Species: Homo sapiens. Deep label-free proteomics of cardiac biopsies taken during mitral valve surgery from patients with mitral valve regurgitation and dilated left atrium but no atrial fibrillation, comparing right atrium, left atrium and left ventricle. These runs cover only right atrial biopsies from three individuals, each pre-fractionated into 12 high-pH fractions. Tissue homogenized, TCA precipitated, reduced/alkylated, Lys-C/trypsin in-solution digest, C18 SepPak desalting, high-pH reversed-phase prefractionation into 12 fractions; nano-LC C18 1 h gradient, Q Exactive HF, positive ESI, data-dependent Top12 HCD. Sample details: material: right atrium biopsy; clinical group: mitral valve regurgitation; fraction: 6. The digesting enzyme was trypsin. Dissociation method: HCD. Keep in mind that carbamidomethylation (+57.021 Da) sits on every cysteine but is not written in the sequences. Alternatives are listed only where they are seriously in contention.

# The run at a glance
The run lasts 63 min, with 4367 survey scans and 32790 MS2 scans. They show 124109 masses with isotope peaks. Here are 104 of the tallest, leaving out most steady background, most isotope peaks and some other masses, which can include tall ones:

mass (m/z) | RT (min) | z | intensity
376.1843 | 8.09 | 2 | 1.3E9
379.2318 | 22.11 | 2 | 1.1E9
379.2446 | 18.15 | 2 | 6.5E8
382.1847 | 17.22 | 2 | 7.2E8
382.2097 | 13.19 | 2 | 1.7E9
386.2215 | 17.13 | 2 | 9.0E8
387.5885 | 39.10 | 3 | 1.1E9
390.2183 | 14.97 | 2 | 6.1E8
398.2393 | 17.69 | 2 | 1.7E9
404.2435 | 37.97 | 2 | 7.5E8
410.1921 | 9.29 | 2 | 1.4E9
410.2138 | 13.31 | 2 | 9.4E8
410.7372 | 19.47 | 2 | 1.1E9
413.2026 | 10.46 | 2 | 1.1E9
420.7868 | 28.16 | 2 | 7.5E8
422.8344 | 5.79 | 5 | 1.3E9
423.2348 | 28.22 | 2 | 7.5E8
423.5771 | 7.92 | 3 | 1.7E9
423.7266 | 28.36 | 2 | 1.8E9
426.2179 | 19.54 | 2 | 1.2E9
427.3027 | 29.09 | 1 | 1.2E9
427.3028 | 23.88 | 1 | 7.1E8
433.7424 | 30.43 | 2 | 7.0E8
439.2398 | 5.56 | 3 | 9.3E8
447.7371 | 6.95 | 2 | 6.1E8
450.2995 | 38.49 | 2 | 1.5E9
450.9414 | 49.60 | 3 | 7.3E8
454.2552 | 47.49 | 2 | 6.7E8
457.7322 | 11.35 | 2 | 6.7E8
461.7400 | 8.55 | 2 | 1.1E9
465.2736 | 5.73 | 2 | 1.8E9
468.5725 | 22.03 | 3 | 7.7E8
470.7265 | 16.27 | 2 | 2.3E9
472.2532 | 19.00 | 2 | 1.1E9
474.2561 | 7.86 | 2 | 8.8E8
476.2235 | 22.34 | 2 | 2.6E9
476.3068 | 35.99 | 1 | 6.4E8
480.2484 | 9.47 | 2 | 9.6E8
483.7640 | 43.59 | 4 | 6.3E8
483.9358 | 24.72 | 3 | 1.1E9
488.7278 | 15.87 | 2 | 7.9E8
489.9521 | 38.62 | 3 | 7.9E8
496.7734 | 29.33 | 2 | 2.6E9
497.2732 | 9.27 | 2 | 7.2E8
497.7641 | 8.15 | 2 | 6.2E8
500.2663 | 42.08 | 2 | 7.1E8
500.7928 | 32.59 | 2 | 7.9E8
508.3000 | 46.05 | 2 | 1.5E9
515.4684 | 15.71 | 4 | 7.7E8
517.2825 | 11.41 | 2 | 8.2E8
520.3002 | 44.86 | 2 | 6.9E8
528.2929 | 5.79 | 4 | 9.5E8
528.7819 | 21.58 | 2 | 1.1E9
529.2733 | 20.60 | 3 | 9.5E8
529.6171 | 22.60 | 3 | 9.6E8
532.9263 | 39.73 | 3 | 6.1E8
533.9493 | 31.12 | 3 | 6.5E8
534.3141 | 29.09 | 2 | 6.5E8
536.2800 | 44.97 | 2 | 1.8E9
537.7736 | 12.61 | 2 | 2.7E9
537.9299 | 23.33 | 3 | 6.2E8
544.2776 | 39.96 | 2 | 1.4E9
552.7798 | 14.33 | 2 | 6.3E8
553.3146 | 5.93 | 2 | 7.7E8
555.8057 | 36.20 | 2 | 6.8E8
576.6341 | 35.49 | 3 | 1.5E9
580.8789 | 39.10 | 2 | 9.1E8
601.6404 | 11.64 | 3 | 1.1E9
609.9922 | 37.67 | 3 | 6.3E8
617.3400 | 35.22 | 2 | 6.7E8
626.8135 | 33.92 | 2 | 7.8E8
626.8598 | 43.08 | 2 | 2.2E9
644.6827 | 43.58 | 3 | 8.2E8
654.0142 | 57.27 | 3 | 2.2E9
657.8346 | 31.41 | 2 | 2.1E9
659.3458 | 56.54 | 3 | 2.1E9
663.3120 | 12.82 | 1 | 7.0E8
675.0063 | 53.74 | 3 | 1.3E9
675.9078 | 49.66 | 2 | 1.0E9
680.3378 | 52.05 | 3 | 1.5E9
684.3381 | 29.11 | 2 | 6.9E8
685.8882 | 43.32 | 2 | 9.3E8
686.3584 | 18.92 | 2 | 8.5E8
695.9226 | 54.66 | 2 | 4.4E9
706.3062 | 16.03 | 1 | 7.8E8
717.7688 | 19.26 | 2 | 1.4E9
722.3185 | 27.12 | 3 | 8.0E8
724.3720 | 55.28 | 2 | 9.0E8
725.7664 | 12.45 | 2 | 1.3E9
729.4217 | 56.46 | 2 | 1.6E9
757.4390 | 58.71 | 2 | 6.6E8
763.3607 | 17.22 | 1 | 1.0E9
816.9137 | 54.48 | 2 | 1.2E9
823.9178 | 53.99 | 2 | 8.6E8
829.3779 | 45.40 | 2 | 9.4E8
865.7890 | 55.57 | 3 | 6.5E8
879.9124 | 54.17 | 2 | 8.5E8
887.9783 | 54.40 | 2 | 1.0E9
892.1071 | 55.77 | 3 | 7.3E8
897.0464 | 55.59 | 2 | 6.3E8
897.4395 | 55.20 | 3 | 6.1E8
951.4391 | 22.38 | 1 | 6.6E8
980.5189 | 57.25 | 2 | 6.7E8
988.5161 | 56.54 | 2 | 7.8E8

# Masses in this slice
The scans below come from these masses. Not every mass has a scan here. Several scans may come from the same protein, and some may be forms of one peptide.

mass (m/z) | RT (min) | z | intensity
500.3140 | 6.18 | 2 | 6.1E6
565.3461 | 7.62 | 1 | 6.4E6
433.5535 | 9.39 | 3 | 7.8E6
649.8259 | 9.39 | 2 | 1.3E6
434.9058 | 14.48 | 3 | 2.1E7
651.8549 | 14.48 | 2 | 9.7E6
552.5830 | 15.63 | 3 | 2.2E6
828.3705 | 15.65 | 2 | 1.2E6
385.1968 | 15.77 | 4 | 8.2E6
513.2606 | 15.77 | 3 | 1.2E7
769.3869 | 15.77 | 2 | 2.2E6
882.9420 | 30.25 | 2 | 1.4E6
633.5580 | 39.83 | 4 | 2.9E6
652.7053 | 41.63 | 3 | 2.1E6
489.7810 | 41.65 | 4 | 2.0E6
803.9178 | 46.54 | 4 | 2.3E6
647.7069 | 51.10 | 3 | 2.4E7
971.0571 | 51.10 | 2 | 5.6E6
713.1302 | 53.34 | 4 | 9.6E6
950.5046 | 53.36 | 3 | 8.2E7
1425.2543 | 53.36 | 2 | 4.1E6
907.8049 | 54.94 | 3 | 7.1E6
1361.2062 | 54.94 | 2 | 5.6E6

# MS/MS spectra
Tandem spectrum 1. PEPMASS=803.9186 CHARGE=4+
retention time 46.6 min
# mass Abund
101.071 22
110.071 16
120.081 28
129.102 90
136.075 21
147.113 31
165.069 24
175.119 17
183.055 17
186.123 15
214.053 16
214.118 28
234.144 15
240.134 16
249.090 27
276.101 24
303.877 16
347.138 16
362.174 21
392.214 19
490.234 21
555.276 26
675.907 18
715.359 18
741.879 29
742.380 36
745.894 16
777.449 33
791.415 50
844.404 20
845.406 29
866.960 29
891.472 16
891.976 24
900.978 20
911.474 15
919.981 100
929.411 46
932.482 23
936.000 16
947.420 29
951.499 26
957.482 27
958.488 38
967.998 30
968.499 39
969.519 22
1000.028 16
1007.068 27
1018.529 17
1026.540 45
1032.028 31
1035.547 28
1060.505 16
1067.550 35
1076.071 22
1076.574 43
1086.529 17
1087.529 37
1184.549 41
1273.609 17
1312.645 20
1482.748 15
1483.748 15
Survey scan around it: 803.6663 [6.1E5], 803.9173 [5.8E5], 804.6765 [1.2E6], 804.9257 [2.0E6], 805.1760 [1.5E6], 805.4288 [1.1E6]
Fragment ions:
919.981 y19^2
129.102 y1-H2O
791.415 y16^2
929.411 b9-H2O
1026.540 y21^2
1076.574 y22^2 M+1
1184.549 y12
742.380 y15^2 M+1
1067.550 y22-NH3^2
147.113 y1
741.879 y15^2
947.420 b9
214.118 int VN
249.090 b2
555.276 y5
891.976 y18^2 M+1
1076.071 y22^2
101.071 Q immonium
969.519 y20^2
362.174 b3
490.234 b4
136.075 Y immonium
1312.645 y13
392.214 y4
1273.609 b12
1060.505 b10
891.472 y18^2
234.144 y2
911.474 y19-NH3^2
1483.748 y15 M+1
186.123 int KG
1482.748 y15
Sequences that fit: {"TM(ox)IQQQGGSIVNVGSIVGLKGNSGQSVYSASK picked at isotope +2": "confident, 99%"}

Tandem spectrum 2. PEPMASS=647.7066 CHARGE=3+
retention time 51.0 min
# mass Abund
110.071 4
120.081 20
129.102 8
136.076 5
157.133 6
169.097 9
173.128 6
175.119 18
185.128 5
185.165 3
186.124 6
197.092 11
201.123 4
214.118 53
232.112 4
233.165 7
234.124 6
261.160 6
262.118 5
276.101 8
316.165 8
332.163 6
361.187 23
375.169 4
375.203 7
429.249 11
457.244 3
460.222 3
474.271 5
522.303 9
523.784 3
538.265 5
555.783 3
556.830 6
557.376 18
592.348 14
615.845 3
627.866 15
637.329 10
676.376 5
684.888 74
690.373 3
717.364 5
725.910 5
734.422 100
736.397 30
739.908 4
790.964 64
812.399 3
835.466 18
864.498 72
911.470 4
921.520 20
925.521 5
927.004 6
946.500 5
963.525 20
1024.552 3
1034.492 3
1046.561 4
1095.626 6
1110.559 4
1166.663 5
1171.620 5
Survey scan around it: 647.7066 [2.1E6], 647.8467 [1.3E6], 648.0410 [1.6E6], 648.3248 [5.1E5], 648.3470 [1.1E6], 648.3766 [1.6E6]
Fragment ions:
734.422 y14^2
684.888 y13^2
864.498 y16^2
790.964 y15^2
214.118 b2
361.187 b3
921.520 y17^2
120.081 F immonium
557.376 y5
175.119 y1
627.866 y12^2
592.348 y11^2
197.092 b2-NH3
233.165 int FL-CO
375.203 int NFL
556.830 y10^2
1095.626 y10-NH3
261.160 int FL
186.124 a2
234.124 int NF-CO
1166.663 y11-NH3
474.271 b4
262.118 int NF
725.910 y14-NH3^2
925.521 y8-NH3
676.376 y13-NH3^2
457.244 b4-NH3
Sequences that fit: {"VNFLVNAAGINRDGLLVR": "confident, 99%"}

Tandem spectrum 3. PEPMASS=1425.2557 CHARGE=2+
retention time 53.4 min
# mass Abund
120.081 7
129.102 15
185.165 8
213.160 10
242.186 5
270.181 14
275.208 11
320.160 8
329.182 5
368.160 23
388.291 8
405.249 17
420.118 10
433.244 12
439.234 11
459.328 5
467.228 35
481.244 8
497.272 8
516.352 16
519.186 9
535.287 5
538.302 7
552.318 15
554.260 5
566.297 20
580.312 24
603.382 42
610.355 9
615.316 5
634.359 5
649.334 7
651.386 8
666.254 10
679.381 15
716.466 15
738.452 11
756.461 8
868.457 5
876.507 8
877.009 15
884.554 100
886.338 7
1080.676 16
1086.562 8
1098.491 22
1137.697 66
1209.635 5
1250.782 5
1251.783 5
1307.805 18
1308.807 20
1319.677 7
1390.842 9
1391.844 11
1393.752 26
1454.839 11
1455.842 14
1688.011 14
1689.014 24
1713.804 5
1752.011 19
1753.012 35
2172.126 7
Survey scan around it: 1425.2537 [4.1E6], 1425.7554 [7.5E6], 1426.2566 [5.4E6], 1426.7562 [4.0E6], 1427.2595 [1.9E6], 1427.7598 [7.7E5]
Fragment ions:
884.554 y9
1137.697 y12
603.382 y6
467.228 int VGYF
1753.012 y18 M+1
580.312 b5
1689.014 y18-CH4SO M+1
368.160 int GYF
1098.491 b10
1308.807 y14 M+1
1752.011 y18
1307.805 y14
405.249 a4
516.352 y5
1080.676 y11
679.381 b6
552.318 a5
716.466 y7
129.102 y1-H2O
877.009 y18^2 M+1
1688.011 y18-CH4SO
270.181 b3
1455.842 y15 M+1
433.244 b4
1391.844 y15-CH4SO M+1
275.208 y2
1454.839 y15
213.160 b2
420.118 int SGCD
1390.842 y15-CH4SO
497.272 int PAISGA
876.507 y18^2
651.386 a6
388.291 y3
320.160 int VGY
185.165 a2
120.081 F immonium
615.316 int PSIM(ox)GI
1251.783 y13 M+1
329.182 int AISG
242.186 a3
1250.782 y13
459.328 y4
Sequences that fit: {"IVGYFVSGCDPSIM(ox)GIGPVPAISGALKK": "confident, 99%"}

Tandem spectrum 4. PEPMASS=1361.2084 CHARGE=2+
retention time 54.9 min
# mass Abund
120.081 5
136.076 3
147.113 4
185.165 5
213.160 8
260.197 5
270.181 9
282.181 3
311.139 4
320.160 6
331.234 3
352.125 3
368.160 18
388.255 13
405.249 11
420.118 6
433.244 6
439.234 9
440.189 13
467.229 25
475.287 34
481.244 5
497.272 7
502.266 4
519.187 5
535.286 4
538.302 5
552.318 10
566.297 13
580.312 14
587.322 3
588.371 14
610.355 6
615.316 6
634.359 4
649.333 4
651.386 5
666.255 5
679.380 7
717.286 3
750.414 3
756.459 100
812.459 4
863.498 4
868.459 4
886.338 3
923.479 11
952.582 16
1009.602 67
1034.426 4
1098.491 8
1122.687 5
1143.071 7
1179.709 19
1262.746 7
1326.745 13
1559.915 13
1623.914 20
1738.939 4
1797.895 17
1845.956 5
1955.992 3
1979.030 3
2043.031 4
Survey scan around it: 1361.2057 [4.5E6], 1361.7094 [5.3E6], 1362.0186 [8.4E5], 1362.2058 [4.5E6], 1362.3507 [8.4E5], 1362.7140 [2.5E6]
Against scan 3, the neutral mass is about 128.09 Da lighter. The peaks in common include that scan's b2, b3, b4, b5, b6 and b10. Moved by the same mass: scan 3's y2 to 147.113 (y1 here), y3 to 260.197 (y2 here), y4 to 331.234 (y3 here), y5 to 388.255 (y4 here), y6 to 475.287 (y5 here).
Fragment ions:
756.459 y8
1009.602 y11
475.287 y5
467.229 int VGYF
1623.914 y17
1179.709 y13
368.160 int GYF
952.582 y10
588.371 y6
580.312 b5
388.255 y4
1559.915 y17-CH4SO
1326.745 y14
405.249 a4
552.318 a5
270.181 b3
1098.491 b10
213.160 b2
679.380 b6
1262.746 y14-CH4SO
497.272 int PAISGA
420.118 int SGCD
433.244 b4
320.160 int VGY
615.316 int PSIM(ox)GI
120.081 F immonium
185.165 a2
1122.687 y12
260.197 y2
651.386 a6
2043.031 y21
147.113 y1
1738.939 y18
311.139 int YF
812.459 y17^2
136.076 Y immonium
1979.030 y21-CH4SO
1955.992 y20
282.181 int PAI
331.234 y3
Sequences that fit: {"IVGYFVSGCDPSIM(ox)GIGPVPAISGALK": "confident, 99%"}

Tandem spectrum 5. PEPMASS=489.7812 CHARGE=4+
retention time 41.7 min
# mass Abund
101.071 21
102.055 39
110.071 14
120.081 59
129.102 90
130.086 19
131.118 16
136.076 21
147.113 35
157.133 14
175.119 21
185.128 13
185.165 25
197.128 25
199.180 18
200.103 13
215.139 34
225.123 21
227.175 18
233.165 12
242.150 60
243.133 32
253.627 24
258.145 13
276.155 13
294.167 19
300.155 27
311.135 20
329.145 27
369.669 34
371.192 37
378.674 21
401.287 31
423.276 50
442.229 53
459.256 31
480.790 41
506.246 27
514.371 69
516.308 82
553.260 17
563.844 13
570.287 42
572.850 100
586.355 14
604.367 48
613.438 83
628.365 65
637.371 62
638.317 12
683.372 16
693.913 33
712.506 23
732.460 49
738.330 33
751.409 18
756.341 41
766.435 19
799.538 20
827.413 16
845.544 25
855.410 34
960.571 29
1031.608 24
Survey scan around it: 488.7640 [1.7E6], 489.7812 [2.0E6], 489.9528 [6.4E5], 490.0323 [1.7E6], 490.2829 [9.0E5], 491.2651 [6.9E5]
Fragment ions:
572.850 y10^2
129.102 y1-H2O
516.308 y9^2
628.365 y11-H2O^2
637.371 y11^2
242.150 b2
442.229 b4
423.276 y7^2
732.460 y6
604.367 y5
570.287 b5
480.790 y8^2
102.055 E immonium
371.192 b3
147.113 y1
215.139 int LE-CO
693.913 y12^2
243.133 int LE
960.571 y8
329.145 int QEA
300.155 int LAD
845.544 y7
1031.608 y9
225.123 b2-NH3
101.071 Q immonium
311.135 int QEA-H2O
130.086 y1-NH3
553.260 b5-NH3
683.372 b6
586.355 y5-H2O
157.133 int LA-CO
276.155 y2
185.128 int LA
563.844 y10-H2O^2
200.103 int AQ
258.145 y2-H2O
Sequences that fit: {"LQEAQLELADIKSKLEK": "confident, 99%"}
Probably mixed in: RHPDYSVVLLLR, charge 3, m/z 489.95; its peaks: y1 175.119, b2 294.167, y3 401.287, b4 506.246, y4 514.371, y5 613.438, y6 712.506, b6 756.341, y7 799.538, b7 855.410

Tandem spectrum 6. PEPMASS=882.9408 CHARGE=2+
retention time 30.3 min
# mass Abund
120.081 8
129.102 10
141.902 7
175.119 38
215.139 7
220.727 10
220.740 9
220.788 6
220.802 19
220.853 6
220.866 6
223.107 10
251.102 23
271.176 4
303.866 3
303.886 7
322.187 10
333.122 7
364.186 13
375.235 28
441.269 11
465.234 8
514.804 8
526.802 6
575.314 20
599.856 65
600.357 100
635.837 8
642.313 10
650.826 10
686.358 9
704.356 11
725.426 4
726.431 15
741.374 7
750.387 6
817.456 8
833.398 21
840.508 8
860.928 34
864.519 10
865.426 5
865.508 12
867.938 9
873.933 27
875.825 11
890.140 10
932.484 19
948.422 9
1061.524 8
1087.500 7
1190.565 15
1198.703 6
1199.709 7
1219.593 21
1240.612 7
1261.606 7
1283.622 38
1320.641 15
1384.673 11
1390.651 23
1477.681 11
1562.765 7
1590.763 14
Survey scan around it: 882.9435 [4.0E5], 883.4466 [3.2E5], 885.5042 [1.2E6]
Fragment ions:
175.119 y1
1283.622 y11-NH3
375.235 y3
873.933 precursor-H2O^2
1390.651 b12
251.102 b2
833.398 y7
575.314 y5
932.484 b8
1190.565 b10
1590.763 b14
364.186 b3
1384.673 y12-NH3
1477.681 b13
704.356 y6
642.313 y11-NH3^2
223.107 a2
650.826 y11^2
948.422 y8
465.234 b4
817.456 b7
1061.524 b9
1562.765 a14
1261.606 b11
215.139 int LT
1087.500 y9-NH3
271.176 y2-NH3
Sequences that fit: {"SYLTPVRDEEAESLR": "confident, 99%"}

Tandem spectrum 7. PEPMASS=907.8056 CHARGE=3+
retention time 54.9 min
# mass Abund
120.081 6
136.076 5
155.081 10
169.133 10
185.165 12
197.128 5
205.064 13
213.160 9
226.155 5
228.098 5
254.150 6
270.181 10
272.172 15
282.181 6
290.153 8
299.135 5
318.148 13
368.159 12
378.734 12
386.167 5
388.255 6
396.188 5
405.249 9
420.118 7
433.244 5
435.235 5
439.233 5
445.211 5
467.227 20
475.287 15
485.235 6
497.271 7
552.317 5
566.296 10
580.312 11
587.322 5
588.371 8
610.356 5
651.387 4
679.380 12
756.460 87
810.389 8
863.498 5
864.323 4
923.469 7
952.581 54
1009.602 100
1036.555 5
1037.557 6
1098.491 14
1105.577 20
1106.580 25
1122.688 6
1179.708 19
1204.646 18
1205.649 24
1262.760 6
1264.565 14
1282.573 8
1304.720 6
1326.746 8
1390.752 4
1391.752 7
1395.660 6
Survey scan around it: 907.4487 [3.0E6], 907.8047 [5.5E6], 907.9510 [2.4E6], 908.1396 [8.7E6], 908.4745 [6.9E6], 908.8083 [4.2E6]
Same neutral mass as scan 4, in a different charge state and at about the same time. Recurring here: that scan's y5, y6, y8, y10, y11, y12, y13 and y14.
Fragment ions:
1009.602 y11
756.460 y8
952.581 y10
467.227 int VGYF
1179.708 y13
475.287 y5
1098.491 b10
1264.565 b12-H2O
318.148 int IM(ox)G
205.064 int M(ox)G
378.734 y8^2
368.159 int GYF
679.380 b6
185.165 a2
580.312 b5
270.181 b3
169.133 int PV-CO
155.081 int GP
213.160 b2
405.249 a4
1326.746 y14
1282.573 b12
588.371 y6
497.271 int PAISGA
420.118 int SGCD
282.181 int PAI
254.150 int GPV
1395.660 b13
388.255 y4
1122.688 y12
120.081 F immonium
445.211 int PSIM(ox)
136.076 Y immonium
197.128 int PV
552.317 a5
433.244 b4
651.387 a6
Sequences that fit: {"IVGYFVSGCDPSIM(ox)GIGPVPAISGALK": "confident, 99%"}

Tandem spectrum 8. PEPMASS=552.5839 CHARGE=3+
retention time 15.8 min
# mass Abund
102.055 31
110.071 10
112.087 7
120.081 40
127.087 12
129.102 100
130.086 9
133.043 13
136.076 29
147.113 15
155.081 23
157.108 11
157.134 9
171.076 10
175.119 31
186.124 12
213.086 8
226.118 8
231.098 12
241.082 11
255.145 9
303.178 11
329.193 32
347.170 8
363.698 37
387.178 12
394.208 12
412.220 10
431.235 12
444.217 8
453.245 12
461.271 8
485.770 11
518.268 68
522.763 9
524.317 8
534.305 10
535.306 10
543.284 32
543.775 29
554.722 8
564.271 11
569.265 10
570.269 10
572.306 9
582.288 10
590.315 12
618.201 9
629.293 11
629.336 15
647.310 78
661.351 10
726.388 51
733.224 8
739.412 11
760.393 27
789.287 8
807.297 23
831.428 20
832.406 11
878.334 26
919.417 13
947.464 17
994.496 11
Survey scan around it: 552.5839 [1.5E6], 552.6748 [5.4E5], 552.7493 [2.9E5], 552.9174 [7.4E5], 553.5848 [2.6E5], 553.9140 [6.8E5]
Fragment ions:
647.310 y5
518.268 y4
102.055 a1
175.119 y1
136.076 Y immonium
760.393 y6
878.334 b7-H2O
807.297 b6-H2O
831.428 y7
133.043 C(cam) immonium
231.098 a2
431.235 y3
303.178 y2
241.082 b2-H2O
994.496 y8
157.108 y1-H2O
629.293 y5-H2O
112.087 R-NH3 immonium
Sequences that fit: {"EECDKYALQ(deam)SQQR": "confident, 99%"}

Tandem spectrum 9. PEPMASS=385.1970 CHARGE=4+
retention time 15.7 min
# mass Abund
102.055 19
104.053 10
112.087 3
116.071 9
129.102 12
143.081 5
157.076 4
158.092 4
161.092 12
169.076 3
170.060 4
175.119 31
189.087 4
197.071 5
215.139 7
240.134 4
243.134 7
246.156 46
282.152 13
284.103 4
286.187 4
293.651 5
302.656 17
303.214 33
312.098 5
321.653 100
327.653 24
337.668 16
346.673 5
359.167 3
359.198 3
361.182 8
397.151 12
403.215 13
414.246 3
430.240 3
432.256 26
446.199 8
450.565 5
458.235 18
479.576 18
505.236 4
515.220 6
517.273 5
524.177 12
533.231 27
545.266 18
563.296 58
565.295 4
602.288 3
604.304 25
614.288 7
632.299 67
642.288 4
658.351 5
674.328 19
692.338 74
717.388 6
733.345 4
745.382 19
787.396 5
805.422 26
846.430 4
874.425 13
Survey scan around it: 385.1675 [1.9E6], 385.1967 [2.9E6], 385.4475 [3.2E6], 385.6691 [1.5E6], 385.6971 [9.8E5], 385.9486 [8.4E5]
Fragment ions:
692.338 y5
563.296 y4
303.214 y2
175.119 y1
432.256 y3
805.422 y6
102.055 E immonium
674.328 y5-H2O
479.576 y12^3
337.668 y5-H2O^2
282.152 y4^2
403.215 y6^2
161.092 a2
104.053 M immonium
446.199 int SDRS
215.139 int LE-CO
243.134 int LE
346.673 y5^2
450.565 y11^3
189.087 b2
846.430 b8
733.345 b7
158.092 y1-NH3
286.187 y2-NH3
359.167 int SDR
112.087 R-NH3 immonium
430.240 int RSSV
414.246 y3-H2O
Sequences that fit: {"TSDRSSVLEMEKR": "confident, 99%"}

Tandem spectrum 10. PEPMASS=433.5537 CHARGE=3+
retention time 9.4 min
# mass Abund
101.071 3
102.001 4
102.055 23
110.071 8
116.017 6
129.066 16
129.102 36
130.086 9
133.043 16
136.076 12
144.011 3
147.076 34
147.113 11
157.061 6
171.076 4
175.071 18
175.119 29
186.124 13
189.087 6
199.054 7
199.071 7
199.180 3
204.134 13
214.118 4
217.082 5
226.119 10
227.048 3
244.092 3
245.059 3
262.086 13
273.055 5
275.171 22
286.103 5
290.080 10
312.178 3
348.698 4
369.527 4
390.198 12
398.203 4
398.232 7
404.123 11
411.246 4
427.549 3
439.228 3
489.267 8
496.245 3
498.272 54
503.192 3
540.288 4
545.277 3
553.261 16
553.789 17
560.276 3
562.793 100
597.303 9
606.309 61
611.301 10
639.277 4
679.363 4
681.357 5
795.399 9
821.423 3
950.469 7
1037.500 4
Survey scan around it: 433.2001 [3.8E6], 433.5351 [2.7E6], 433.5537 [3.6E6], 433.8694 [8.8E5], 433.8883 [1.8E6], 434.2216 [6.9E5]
Fragment ions:
562.793 y9^2
606.309 y10^2
498.272 y8^2
147.076 a2
175.119 y1
102.055 E immonium
175.071 b2
553.789 y9-H2O^2
597.303 y10-H2O^2
489.267 y8-H2O^2
110.071 H immonium
199.071 int SE-H2O
398.232 y6^2
157.061 b2-H2O
189.087 int SE-CO
286.103 b3-H2O
217.082 int SE
411.246 y3
679.363 y5-NH3
348.698 y5^2
540.288 y4
312.178 y2
427.549 precursor-H2O^3
Sequences that fit: {"SSEEAVREVHR": "confident, 99%"}
Probably mixed in: CENVNKYDAGK, charge 3, m/z 433.20; its peaks: y1 147.113, y2 204.134, y3 275.171, b2 290.080, y4 390.198, b3 404.123, b4 503.192, y5 553.261, y6 681.357, y7 795.399

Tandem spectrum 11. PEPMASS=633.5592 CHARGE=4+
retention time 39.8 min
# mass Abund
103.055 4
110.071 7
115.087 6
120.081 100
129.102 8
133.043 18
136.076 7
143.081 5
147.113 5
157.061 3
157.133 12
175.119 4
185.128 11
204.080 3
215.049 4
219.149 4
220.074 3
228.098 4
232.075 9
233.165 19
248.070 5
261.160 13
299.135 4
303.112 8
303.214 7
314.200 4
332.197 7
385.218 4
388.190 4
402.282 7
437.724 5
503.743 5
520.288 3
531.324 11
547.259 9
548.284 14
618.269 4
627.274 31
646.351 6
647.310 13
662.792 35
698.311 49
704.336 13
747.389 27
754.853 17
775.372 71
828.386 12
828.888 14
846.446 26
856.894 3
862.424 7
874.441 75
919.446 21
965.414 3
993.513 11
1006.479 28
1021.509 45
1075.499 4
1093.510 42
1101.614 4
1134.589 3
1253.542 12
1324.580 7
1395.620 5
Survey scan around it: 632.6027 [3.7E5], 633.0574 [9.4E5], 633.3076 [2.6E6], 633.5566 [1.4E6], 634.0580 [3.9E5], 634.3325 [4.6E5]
Fragment ions:
120.081 b2-NH3^2
874.441 b8
775.372 b7
698.311 y13^2
1021.509 b9
1093.510 y10
662.792 y12^2
627.274 y11^2
1006.479 y9
846.446 a8
919.446 y8
233.165 int FL-CO
133.043 C(cam) immonium
754.853 y14^2
828.888 y15^2 M+1
261.160 int FL
647.310 b5
704.336 b6
828.386 y15^2
157.133 int LA-CO
1253.542 y11
531.324 y4
185.128 int LA
993.513 a9
547.259 y10^2
232.075 int AC
129.102 y1-H2O
303.112 int AAC
402.282 y3
332.197 int FLA
862.424 y7
1324.580 y12
303.214 y2
115.087 int AA-CO
646.351 y5
143.081 int AA
503.743 y9^2
248.070 int CS
437.724 b8^2
147.113 y1
1395.620 y13
388.190 b7^2
618.269 y11-H2O^2
385.218 int EVR
1075.499 y10-H2O
1134.589 b10
204.080 int AC-CO
220.074 int CS-CO
Sequences that fit: {"VRFEDGAVFLAACSSGDTDEVRK picked at isotope +2": "confident, 99%"}

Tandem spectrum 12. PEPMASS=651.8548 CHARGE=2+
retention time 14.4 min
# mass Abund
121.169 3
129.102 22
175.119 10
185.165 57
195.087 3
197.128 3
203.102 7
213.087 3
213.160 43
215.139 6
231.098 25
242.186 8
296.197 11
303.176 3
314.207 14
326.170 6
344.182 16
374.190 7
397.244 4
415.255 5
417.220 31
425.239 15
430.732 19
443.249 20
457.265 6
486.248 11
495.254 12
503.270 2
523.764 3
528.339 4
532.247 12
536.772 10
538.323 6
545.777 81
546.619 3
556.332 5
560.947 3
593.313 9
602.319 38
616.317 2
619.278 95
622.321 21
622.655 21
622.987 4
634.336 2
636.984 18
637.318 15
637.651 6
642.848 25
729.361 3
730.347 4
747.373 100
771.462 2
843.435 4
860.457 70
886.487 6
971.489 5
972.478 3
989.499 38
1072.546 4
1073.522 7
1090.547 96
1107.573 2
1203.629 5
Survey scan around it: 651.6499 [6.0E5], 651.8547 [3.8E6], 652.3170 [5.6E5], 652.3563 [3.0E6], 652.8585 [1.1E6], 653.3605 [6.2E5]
Fragment ions:
747.373 y6
1090.547 y9
619.278 y5
545.777 y9^2
860.457 y7
185.165 a2
213.160 b2
602.319 y10^2
989.499 y8
417.220 y3
231.098 int TE
642.848 precursor-H2O^2
443.249 b4
430.732 y7^2
344.182 int LTE
425.239 b4-H2O
314.207 b3
495.254 y8^2
532.247 y4
486.248 y8-H2O^2
296.197 b3-H2O
175.119 y1
536.772 y9-H2O^2
593.313 y10-H2O^2
242.186 int LK
1073.522 y9-NH3
203.102 int TE-CO
374.190 y6^2
457.265 int LTEL
538.323 b5-H2O
886.487 b8
326.170 int LTE-H2O
215.139 int LT
971.489 y8-H2O
556.332 b5
415.255 a4
1203.629 y10
528.339 a5
1072.546 y9-H2O
730.347 y6-NH3
843.435 y7-NH3
197.128 int LT-H2O
213.087 int TE-H2O
729.361 y6-H2O
972.478 y8-NH3
303.176 y2
771.462 b7
Sequences that fit: {"VLTELKSDNQR": "confident, 99%"}

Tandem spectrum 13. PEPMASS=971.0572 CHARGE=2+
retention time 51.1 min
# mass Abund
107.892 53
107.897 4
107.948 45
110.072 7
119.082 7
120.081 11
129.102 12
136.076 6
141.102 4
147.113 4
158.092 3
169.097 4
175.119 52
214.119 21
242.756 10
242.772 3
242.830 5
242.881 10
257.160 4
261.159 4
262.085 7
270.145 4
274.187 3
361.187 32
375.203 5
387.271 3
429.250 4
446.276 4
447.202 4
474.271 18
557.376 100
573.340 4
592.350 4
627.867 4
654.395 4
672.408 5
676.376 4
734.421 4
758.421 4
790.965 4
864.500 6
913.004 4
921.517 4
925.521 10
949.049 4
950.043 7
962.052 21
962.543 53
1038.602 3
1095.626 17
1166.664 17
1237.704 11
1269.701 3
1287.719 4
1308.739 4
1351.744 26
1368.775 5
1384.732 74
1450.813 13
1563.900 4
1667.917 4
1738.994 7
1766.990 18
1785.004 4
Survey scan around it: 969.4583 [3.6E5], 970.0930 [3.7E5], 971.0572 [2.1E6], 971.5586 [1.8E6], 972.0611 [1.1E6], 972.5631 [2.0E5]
The same neutral mass as scan 2, in a different charge state and at about the same time. The peaks in common include that scan's y1, y5, y11^2, y12^2, y14^2, y15^2, y16^2 and y17^2.
Fragment ions:
557.376 y5
1384.732 b13
962.543 precursor-NH3^2
175.119 y1
361.187 b3
1351.744 y13-NH3
214.119 b2
962.052 precursor-H2O^2
1766.990 b17
474.271 b4
1095.626 y10-NH3
1166.664 y11-NH3
1450.813 y14-NH3
1237.704 y12-NH3
120.081 F immonium
925.521 y8-NH3
1738.994 a17
864.500 y16^2
672.408 y6
375.203 int NFL
1368.775 y13
446.276 a4
758.421 b7
573.340 b5
654.395 y6-H2O
261.159 int FL
592.350 y11^2
627.867 y12^2
1667.917 b16
1563.900 y15-NH3
257.160 y2-NH3
734.421 y14^2
676.376 y13-NH3^2
790.965 y15^2
921.517 y17^2
913.004 y17-NH3^2
1269.701 b12
274.187 y2
387.271 y3
158.092 y1-NH3
1038.602 y9-NH3
Sequences that fit: {"VNFLVNAAGINRDGLLVR": "confident, 99%"}

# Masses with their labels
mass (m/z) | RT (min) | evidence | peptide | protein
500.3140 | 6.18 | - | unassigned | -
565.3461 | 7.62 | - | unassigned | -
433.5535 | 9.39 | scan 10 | SSEEAVREVHR | TPPP
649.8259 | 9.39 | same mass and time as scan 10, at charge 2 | SSEEAVREVHR | TPPP
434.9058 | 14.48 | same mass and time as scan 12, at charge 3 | VLTELKSDNQR | PPP1R12B
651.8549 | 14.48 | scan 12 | VLTELKSDNQR | PPP1R12B
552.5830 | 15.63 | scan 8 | EECDKYALQ(deam)SQQR | ACAA2
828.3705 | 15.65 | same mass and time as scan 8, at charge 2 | EECDKYALQ(deam)SQQR | ACAA2
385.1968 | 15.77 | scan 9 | TSDRSSVLEMEKR | PPP1R12B
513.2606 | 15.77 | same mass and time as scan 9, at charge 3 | TSDRSSVLEMEKR | PPP1R12B
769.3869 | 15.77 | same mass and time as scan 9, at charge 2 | TSDRSSVLEMEKR | PPP1R12B
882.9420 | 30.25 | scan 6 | SYLTPVRDEEAESLR | PPP1R12B
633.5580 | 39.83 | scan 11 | VRFEDGAVFLAACSSGDTDEVRK picked at isotope +2 | PPP1R12B
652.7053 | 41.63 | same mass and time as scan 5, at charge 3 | LQEAQLELADIKSKLEK | PPP1R12B
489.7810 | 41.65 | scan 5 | LQEAQLELADIKSKLEK | PPP1R12B
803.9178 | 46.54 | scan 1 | TM(ox)IQQQGGSIVNVGSIVGLKGNSGQSVYSASK picked at isotope +2 | CBR4
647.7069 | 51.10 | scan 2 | VNFLVNAAGINRDGLLVR | CBR4
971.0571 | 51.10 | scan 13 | VNFLVNAAGINRDGLLVR | CBR4
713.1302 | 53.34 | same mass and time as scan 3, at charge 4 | IVGYFVSGCDPSIM(ox)GIGPVPAISGALKK | ACAA2
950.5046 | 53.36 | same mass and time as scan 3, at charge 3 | IVGYFVSGCDPSIM(ox)GIGPVPAISGALKK | ACAA2
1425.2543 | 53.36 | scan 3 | IVGYFVSGCDPSIM(ox)GIGPVPAISGALKK | ACAA2
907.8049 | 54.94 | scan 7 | IVGYFVSGCDPSIM(ox)GIGPVPAISGALK | ACAA2
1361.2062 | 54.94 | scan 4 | IVGYFVSGCDPSIM(ox)GIGPVPAISGALK | ACAA2

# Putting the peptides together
- Scans 1, 2 and 13: 2 peptides of 3-oxoacyl-[acyl-carrier-protein] reductase (CBR4, Q8N4T8). These scans cover residues 77-94 and 121-152 of its 237 residues.
- Scans 3, 4, 7 and 8: 3 peptides of 3-ketoacyl-CoA thiolase, mitochondrial (ACAA2, P42765). These scans cover residues 177-189 and 279-306 of its 397 residues.
- Scans 5, 6, 9, 11 and 12: 5 peptides of Protein phosphatase 1 regulatory subunit 12B (PPP1R12B, O60237). These scans cover residues 54-76, 618-632, 900-916, 925-937 and 955-965 of its 982 residues.